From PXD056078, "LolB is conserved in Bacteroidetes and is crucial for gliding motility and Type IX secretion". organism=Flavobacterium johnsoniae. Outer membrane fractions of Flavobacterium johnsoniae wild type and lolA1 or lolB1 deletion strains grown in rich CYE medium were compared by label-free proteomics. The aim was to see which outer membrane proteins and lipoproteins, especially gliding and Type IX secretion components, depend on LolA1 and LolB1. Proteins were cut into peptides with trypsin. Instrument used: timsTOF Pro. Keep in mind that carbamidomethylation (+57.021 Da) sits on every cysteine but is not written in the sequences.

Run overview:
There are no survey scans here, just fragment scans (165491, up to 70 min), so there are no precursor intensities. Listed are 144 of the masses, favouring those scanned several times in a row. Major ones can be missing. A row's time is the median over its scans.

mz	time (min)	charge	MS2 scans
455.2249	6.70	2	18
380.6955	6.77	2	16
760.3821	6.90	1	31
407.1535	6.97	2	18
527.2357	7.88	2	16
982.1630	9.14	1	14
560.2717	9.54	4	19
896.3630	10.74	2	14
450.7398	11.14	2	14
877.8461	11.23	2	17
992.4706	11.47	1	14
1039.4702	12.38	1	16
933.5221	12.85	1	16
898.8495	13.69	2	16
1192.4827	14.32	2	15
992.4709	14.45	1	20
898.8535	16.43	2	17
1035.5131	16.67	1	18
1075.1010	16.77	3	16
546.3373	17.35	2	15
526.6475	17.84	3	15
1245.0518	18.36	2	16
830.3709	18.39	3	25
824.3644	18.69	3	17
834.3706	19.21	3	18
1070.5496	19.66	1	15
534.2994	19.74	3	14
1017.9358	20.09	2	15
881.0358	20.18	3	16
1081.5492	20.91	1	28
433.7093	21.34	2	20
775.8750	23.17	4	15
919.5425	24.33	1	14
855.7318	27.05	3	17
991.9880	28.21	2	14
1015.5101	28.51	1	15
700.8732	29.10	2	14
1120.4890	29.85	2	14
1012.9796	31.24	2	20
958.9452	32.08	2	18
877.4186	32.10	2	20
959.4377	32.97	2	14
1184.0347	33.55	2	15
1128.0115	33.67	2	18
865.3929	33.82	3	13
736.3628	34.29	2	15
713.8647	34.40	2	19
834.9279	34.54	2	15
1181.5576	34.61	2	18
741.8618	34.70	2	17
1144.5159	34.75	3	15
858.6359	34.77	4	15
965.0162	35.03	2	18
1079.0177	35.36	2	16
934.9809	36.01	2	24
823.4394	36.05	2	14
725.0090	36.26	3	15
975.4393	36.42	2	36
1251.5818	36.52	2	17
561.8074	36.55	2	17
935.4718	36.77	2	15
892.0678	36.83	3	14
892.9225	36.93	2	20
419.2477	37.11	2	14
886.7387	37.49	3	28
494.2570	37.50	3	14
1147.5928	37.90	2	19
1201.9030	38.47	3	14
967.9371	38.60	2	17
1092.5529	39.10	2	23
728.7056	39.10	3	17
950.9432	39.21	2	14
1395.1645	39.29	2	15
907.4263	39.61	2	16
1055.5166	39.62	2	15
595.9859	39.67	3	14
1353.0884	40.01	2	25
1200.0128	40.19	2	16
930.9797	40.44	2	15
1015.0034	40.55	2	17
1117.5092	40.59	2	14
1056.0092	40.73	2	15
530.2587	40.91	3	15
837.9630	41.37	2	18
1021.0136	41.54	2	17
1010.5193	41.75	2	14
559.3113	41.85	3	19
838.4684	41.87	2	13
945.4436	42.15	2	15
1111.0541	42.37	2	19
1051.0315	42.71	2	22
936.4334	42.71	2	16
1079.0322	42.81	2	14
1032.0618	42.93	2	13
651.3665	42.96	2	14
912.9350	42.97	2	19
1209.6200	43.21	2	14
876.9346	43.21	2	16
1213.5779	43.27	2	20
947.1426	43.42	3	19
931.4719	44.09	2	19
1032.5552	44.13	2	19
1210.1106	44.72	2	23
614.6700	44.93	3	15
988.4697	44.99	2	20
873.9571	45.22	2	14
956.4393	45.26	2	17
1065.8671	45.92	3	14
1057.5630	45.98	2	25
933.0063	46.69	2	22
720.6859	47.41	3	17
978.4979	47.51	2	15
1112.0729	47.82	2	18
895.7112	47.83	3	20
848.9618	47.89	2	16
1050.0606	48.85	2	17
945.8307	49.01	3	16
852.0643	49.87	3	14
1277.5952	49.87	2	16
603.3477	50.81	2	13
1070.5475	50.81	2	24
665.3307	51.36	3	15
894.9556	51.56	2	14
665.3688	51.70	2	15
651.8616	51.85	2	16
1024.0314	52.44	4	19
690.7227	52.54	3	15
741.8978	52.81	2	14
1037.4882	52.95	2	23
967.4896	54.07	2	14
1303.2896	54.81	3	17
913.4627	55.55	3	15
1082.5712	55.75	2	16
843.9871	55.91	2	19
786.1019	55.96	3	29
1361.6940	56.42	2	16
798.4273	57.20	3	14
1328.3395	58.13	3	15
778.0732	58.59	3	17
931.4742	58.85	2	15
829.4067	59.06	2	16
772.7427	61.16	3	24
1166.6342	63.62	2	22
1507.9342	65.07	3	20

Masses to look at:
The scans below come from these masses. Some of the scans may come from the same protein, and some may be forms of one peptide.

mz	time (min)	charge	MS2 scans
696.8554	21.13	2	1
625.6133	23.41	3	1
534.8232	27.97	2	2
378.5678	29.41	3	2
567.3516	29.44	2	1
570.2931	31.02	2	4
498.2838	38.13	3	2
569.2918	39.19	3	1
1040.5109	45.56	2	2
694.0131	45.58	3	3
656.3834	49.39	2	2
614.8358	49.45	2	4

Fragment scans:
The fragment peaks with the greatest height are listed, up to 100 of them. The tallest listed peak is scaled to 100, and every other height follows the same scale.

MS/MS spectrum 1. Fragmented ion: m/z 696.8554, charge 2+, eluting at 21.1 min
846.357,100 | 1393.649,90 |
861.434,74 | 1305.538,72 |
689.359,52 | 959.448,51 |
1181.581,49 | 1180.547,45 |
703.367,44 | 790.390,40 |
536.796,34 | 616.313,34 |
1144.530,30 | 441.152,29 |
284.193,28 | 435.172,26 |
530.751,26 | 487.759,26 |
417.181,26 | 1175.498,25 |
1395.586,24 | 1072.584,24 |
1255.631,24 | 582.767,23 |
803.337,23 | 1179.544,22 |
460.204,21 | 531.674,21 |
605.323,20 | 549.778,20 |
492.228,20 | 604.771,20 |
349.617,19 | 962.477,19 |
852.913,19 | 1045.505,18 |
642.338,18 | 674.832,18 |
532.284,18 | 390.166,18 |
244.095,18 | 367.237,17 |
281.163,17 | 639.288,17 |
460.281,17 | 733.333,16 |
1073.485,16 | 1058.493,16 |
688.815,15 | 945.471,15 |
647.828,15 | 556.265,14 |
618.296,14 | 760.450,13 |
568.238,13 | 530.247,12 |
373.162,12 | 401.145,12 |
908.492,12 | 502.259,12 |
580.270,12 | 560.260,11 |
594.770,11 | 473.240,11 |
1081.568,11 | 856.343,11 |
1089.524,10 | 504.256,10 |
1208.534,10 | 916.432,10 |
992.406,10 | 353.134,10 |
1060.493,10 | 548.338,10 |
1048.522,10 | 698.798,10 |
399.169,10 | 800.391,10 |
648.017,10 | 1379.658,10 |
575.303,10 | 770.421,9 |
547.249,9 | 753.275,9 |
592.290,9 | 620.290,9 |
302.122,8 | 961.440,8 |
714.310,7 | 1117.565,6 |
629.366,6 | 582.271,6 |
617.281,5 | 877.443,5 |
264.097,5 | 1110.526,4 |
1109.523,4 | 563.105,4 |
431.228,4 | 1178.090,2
Likeliest peptide: VIAM(ox)TASGADEIAK (0.99)
Source protein: DoxX protein (SAMN05444388_10477, A0A1M5M9B8)
Fragment assignments: 460.281 is y4 | 575.303 is y5 | 703.367 is y7 | 790.390 is y8 | 861.434 is y9 | 962.477 is y10 | 1109.523 is y11 | 1180.547 is y12 | 284.193 is b3 | 431.228 is b4 | 532.284 is b5 | 945.471 is y10-NH3 | 582.271 is y12-NH3++ | 800.391 is b9-H2O | 1110.526 is y11 M+1

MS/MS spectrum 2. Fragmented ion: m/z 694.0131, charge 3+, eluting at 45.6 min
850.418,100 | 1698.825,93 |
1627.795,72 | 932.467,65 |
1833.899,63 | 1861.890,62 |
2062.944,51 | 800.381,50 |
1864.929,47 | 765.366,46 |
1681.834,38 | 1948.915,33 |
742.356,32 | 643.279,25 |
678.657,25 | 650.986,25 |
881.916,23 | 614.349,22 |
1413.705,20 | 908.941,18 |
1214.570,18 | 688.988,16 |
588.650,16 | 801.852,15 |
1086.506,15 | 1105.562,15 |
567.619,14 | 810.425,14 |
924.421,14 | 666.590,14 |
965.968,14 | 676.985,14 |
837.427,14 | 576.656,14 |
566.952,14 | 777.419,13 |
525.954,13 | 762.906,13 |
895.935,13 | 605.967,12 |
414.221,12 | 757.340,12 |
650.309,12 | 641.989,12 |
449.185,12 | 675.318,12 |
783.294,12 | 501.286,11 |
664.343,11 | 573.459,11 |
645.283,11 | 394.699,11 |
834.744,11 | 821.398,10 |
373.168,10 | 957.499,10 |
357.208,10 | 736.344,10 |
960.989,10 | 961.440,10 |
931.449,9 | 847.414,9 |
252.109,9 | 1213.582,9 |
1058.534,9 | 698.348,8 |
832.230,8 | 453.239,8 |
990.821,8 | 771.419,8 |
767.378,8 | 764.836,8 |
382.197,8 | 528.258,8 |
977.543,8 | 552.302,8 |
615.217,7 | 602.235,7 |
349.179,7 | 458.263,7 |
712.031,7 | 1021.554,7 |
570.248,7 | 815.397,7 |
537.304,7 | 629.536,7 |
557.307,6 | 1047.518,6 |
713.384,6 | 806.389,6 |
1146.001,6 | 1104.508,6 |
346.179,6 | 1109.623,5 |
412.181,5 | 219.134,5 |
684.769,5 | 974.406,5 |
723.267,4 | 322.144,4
Likeliest peptide: LHYNDVDDLKLSDVAYSL (0.99)
Source protein: DoxX protein (SAMN05444388_10477, A0A1M5M9B8)
Fragment assignments: 219.134 is y2 | 382.197 is y3 | 453.239 is y4 | 552.302 is y5 | 414.221 is b3 | 528.258 is b4 | 643.279 is b5 | 322.144 is b5++ | 742.356 is b6 | 1213.582 is b10 | 1413.705 is b12 | 1627.795 is b14 | 1698.825 is b15 | 1861.890 is b16 | 931.449 is b16++ | 1948.915 is b17 | 736.344 is y7-H2O | 977.543 is y9-H2O | 698.348 is b12-H2O++ | 1681.834 is b15-NH3 | 965.968 is b17-H2O++ | 1833.899 is a16

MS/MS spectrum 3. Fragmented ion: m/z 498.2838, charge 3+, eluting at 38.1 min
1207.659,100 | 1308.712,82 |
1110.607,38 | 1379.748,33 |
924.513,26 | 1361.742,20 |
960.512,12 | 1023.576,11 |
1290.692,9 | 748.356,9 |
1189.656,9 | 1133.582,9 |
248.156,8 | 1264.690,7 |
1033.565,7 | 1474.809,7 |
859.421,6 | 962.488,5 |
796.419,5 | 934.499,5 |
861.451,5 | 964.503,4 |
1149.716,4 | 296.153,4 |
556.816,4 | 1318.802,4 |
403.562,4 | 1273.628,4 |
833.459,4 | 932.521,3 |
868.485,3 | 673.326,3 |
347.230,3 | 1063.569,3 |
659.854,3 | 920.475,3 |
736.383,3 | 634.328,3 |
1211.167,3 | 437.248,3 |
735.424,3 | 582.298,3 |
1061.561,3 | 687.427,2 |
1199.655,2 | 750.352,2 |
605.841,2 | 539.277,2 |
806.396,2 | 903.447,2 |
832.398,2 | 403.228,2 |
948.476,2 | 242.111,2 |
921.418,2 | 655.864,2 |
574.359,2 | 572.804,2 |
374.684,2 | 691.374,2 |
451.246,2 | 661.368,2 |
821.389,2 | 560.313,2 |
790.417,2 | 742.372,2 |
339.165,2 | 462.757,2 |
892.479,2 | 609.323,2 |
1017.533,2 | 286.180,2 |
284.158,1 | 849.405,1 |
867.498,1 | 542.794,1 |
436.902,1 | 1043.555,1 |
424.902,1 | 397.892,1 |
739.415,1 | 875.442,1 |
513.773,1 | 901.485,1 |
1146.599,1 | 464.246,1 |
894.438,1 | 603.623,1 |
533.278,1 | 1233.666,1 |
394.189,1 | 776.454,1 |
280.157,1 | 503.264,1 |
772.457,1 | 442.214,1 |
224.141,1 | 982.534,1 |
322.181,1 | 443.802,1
Likeliest peptide: none found

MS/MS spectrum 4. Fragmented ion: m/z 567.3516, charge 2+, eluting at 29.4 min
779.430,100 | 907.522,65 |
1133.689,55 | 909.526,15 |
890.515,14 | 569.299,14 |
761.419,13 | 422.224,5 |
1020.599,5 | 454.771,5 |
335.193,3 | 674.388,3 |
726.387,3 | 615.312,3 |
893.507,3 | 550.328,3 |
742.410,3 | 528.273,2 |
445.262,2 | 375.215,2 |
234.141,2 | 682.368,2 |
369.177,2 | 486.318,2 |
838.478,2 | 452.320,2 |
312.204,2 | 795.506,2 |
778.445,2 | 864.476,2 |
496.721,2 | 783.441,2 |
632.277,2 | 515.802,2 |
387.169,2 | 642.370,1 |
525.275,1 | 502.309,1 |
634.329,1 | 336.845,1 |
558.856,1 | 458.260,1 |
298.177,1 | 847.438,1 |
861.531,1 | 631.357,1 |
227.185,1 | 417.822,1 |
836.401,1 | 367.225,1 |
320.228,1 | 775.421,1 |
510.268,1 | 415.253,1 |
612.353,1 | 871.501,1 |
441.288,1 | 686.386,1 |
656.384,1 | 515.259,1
Likeliest peptide: LIKPLFSTSK (0.99)
Source protein: DoxX protein (SAMN05444388_10477, A0A1M5M9B8)
Fragment assignments: 234.141 is y2 | 335.193 is y3 | 422.224 is y4 | 569.299 is y5 | 682.368 is y6 | 779.430 is y7 | 907.522 is y8 | 1020.599 is y9 | 452.320 is b4 | 761.419 is y7-H2O | 890.515 is y8-NH3 | 445.262 is y8-H2O++ | 1133.689 is parent

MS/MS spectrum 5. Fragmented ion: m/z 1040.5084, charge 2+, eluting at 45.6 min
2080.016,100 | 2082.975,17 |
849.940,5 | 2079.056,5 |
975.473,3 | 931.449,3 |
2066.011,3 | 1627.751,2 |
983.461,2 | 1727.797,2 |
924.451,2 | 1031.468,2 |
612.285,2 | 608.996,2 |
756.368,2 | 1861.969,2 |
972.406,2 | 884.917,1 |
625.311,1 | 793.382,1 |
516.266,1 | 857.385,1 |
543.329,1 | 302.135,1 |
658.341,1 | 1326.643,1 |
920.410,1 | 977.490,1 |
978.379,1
Likeliest peptide: LHYNDVDDLKLSDVAYSL (0.60); else none of these (0.40)
Source protein: DoxX protein (SAMN05444388_10477, A0A1M5M9B8), if the peptide is right
Fragment assignments: 857.385 is b7 | 972.406 is b8 | 1326.643 is b11 | 931.449 is b16++ | 975.473 is y17-NH3++ | 756.368 is b13-NH3++ | 2080.016 is parent

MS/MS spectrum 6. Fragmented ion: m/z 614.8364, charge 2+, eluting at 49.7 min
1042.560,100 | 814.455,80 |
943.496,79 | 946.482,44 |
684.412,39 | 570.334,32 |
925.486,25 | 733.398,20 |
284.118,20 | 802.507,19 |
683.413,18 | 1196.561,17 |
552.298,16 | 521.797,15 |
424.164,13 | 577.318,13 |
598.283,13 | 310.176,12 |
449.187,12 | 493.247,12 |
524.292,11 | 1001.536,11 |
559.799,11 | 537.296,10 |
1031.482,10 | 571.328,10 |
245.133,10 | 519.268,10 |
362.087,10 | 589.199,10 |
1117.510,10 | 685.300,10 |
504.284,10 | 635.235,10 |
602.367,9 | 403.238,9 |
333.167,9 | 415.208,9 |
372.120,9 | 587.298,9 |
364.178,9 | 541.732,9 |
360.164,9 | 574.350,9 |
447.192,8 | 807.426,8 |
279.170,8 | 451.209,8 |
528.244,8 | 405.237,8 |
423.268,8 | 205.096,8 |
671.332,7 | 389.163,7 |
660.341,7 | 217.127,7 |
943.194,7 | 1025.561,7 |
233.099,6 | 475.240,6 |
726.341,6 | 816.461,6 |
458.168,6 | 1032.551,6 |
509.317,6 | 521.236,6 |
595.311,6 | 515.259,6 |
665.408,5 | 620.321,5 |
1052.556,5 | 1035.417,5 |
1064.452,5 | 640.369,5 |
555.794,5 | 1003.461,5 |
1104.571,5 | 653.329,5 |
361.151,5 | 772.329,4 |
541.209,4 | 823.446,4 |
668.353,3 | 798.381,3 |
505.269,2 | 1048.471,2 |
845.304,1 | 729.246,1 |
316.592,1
Likeliest peptide: SVVEMIFIYK (0.99)
Source protein: DoxX protein (SAMN05444388_10477, A0A1M5M9B8)
Fragment assignments: 310.176 is y2 | 423.268 is y3 | 570.334 is y4 | 683.413 is y5 | 814.455 is y6 | 943.496 is y7 | 1042.560 is y8 | 571.328 is y9++ | 925.486 is y7-H2O | 528.244 is b5-H2O

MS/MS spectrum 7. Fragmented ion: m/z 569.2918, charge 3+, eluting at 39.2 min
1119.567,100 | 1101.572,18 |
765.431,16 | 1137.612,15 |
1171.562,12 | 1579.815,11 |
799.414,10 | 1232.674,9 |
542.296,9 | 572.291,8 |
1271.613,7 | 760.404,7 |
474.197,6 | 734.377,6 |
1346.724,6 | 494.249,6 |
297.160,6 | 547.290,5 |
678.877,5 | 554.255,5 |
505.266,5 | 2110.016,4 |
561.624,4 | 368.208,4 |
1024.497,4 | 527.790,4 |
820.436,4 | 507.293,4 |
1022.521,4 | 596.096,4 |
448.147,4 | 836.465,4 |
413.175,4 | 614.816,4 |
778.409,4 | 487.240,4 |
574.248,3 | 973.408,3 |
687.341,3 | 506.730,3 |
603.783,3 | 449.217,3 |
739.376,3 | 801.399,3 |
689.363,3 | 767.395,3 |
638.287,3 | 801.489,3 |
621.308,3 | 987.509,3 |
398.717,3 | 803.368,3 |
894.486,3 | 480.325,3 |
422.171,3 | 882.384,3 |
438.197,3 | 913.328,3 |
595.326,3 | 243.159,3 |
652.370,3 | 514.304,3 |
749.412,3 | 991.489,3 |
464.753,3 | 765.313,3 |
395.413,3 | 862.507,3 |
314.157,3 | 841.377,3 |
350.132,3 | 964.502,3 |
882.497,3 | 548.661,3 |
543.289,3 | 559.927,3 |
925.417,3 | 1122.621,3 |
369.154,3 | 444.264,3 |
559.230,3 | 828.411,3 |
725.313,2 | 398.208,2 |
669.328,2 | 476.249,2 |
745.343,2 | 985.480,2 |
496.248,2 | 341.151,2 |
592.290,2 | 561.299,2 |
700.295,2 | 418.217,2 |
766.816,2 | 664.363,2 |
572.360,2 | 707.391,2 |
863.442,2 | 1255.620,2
Likeliest peptide: DLMNIPEGATFVDRK (0.99)
Source protein: DoxX protein (SAMN05444388_10477, A0A1M5M9B8)
Fragment assignments: 765.431 is y6 | 836.465 is y7 | 1022.521 is y9 | 1119.567 is y10 | 1232.674 is y11 | 1346.724 is y12 | 739.376 is y13++ | 474.197 is b4 | 1101.572 is y10-H2O | 1024.497 is b10-H2O | 1171.562 is b11-H2O | 1271.613 is b12-NH3

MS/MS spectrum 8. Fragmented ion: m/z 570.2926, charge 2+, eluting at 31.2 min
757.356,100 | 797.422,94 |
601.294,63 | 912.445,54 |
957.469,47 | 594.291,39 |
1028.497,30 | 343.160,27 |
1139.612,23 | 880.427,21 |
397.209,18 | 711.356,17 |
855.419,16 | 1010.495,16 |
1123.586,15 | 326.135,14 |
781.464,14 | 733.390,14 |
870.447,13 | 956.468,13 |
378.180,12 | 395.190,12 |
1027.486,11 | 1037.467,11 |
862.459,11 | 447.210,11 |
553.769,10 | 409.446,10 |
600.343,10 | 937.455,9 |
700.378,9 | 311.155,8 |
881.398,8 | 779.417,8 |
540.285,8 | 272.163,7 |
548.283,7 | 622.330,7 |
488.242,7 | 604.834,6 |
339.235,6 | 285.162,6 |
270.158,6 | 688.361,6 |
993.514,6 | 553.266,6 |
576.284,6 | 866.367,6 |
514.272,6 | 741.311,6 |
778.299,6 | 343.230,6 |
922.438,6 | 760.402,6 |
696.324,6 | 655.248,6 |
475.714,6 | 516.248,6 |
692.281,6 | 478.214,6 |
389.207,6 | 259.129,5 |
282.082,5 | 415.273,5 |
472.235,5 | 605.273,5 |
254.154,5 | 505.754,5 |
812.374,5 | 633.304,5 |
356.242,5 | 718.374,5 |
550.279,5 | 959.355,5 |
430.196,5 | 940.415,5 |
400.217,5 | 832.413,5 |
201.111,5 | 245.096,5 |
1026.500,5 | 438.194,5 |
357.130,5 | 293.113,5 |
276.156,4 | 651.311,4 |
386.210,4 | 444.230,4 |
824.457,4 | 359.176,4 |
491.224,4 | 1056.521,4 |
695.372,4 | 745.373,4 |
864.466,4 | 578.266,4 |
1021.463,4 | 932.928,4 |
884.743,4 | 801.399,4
Likeliest peptide: LNDPVGFSYK (0.99)
Source protein: DoxX protein (SAMN05444388_10477, A0A1M5M9B8)
Fragment assignments: 397.209 is y3 | 601.294 is y5 | 700.378 is y6 | 797.422 is y7 | 912.445 is y8 | 1026.500 is y9 | 343.160 is b3 | 779.417 is y7-H2O | 326.135 is b3-NH3 | 651.311 is int(PVGFSY)

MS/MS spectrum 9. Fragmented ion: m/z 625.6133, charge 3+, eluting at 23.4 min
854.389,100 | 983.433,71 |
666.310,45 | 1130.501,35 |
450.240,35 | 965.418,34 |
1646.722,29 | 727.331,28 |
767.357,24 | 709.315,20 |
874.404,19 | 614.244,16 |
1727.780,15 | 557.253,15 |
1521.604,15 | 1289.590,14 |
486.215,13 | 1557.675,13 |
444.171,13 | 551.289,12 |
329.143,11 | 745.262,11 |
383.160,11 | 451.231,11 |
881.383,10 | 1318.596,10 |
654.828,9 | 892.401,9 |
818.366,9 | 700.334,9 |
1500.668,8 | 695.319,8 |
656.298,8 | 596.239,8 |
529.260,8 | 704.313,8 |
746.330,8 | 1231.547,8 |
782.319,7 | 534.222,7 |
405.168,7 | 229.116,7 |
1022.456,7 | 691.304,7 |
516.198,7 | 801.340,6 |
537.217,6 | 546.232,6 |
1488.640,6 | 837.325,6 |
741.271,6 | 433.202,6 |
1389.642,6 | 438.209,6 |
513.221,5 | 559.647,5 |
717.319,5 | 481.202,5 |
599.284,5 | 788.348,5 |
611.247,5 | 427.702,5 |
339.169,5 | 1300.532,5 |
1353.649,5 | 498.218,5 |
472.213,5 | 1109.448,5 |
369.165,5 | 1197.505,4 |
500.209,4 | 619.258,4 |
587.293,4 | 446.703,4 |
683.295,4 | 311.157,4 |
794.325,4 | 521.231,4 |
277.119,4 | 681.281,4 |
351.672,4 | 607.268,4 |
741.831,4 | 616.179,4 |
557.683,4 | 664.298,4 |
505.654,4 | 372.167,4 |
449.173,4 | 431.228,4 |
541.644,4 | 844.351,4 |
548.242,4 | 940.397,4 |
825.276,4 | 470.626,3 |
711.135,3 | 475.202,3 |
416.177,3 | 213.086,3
Likeliest peptide: unknown

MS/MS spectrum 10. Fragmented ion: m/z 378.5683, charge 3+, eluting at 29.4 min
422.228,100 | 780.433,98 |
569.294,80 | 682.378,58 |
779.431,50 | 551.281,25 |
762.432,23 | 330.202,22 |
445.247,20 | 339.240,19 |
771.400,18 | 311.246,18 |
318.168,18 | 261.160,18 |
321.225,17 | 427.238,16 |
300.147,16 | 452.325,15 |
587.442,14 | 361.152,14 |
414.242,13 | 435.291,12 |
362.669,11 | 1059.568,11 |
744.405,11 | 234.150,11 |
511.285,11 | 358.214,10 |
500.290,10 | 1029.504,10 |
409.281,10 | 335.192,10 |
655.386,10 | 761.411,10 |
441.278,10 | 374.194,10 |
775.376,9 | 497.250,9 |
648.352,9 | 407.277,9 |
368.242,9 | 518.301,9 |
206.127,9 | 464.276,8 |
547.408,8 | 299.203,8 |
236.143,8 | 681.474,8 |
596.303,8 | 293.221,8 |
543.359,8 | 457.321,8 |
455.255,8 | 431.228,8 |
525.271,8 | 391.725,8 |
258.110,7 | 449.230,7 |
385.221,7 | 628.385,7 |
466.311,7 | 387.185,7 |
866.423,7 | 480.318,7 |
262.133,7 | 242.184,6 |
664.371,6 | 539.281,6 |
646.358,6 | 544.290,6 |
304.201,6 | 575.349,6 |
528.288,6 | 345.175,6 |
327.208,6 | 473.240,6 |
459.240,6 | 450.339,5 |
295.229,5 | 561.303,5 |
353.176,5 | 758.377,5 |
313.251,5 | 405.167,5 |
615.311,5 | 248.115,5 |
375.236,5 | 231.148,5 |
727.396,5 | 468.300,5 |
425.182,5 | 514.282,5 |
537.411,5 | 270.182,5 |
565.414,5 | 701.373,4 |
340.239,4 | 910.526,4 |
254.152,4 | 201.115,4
Same neutral mass as scan 4, at another charge and at about the same time. Recurring here: that scan's b4, y3, y4, y5, y6 and y7.
Likeliest peptide: LIKPLFSTSK (0.99)
Source protein: DoxX protein (SAMN05444388_10477, A0A1M5M9B8)
Fragment assignments: 335.192 is y3 | 422.228 is y4 | 569.294 is y5 | 682.378 is y6 | 779.431 is y7 | 452.325 is b4 | 565.414 is b5 | 318.168 is y3-NH3 | 551.281 is y5-H2O | 664.371 is y6-H2O | 761.411 is y7-H2O | 435.291 is b4-NH3 | 537.411 is a5 | 339.240 is int(IKP) | 358.214 is int(PLF) | 445.247 is int(PLFS)

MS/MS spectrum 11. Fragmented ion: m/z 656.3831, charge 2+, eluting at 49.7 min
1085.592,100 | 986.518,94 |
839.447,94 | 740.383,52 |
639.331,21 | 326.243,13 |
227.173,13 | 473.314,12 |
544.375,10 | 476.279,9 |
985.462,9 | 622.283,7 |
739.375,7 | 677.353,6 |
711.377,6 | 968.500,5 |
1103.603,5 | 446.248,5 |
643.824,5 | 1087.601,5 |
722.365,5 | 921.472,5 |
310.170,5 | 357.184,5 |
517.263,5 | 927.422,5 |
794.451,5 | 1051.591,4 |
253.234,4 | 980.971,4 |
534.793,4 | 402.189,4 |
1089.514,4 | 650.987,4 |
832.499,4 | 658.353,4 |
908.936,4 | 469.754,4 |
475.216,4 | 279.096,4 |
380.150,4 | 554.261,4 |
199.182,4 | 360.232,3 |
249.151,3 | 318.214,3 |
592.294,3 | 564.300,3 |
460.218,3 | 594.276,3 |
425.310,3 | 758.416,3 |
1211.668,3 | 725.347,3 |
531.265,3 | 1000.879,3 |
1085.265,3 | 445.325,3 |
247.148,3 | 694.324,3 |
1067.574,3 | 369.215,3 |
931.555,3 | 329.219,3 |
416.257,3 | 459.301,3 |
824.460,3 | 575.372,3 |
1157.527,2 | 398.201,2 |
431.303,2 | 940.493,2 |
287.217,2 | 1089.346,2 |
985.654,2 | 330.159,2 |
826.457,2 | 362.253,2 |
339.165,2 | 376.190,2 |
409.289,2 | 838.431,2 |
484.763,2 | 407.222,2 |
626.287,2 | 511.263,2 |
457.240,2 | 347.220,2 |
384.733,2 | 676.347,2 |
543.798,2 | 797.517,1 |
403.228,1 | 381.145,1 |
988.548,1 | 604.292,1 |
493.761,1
Likeliest peptide: LLVFVTYDLTK (0.99)
Source protein: DoxX protein (SAMN05444388_10477, A0A1M5M9B8)
Fragment assignments: 476.279 is y4 | 639.331 is y5 | 740.383 is y6 | 839.447 is y7 | 986.518 is y8 | 493.761 is y8++ | 1085.592 is y9 | 227.173 is b2 | 326.243 is b3 | 473.314 is b4 | 722.365 is y6-H2O | 968.500 is y8-H2O | 484.763 is y8-H2O++ | 1067.574 is y9-H2O | 534.793 is y9-NH3++ | 199.182 is a2 | 279.096 is int(YD)

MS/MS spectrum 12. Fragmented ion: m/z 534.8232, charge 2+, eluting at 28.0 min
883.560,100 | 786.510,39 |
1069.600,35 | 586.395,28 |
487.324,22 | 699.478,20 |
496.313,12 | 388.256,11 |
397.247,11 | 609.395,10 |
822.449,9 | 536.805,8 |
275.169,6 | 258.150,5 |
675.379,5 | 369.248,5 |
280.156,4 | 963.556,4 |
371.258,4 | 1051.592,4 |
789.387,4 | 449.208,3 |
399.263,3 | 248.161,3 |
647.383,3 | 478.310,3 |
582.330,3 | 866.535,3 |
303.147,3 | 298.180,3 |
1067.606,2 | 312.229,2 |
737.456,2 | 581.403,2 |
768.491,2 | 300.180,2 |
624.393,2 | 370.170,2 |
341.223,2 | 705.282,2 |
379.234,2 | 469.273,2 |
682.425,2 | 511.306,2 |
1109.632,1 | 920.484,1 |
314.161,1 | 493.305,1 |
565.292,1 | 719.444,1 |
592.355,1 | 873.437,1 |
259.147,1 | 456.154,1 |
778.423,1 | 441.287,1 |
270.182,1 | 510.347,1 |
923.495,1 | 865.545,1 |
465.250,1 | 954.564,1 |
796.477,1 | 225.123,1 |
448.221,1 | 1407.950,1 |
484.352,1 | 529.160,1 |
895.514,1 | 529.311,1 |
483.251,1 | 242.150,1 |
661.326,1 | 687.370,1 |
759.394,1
Likeliest peptide: ANPSIVVIQK (0.99)
Source protein: DoxX protein (SAMN05444388_10477, A0A1M5M9B8)
Fragment assignments: 275.169 is y2 | 388.256 is y3 | 487.324 is y4 | 586.395 is y5 | 699.478 is y6 | 786.510 is y7 | 883.560 is y8 | 370.170 is b4 | 483.251 is b5 | 582.330 is b6 | 258.150 is y2-NH3 | 768.491 is y7-H2O | 865.545 is y8-H2O | 866.535 is y8-NH3 | 465.250 is b5-H2O | 565.292 is b6-NH3 | 242.150 is int(IQ) | 312.229 is int(IVV) | 397.247 is int(PSIV) | 399.263 is int(SIVV) | 496.313 is int(PSIVV) | 609.395 is int(PSIVVI)

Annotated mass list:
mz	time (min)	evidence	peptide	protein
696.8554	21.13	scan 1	VIAM(ox)TASGADEIAK	DoxX protein (A0A1M5M9B8)
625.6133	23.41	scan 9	unassigned	-
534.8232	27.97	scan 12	ANPSIVVIQK	DoxX protein (A0A1M5M9B8)
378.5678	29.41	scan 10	LIKPLFSTSK	DoxX protein (A0A1M5M9B8)
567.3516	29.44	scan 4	LIKPLFSTSK	DoxX protein (A0A1M5M9B8)
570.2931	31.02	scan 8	LNDPVGFSYK	DoxX protein (A0A1M5M9B8)
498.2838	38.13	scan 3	unassigned	-
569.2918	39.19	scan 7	DLMNIPEGATFVDRK	DoxX protein (A0A1M5M9B8)
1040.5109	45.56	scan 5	LHYNDVDDLKLSDVAYSL (uncertain)	DoxX protein (A0A1M5M9B8), if the peptide is right
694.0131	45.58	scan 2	LHYNDVDDLKLSDVAYSL	DoxX protein (A0A1M5M9B8)
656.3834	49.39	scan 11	LLVFVTYDLTK	DoxX protein (A0A1M5M9B8)
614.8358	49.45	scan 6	SVVEMIFIYK	DoxX protein (A0A1M5M9B8)

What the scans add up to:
- Scans 1, 2, 4, 6, 7, 8, 10, 11 and 12: 8 peptides of DoxX protein (SAMN05444388_10477, A0A1M5M9B8). These scans cover residues 25-34, 141-150, 200-209, 221-235, 269-279, 302-315, 340-349 and 356-373 of its 373 residues. Scan 5 may belong here too.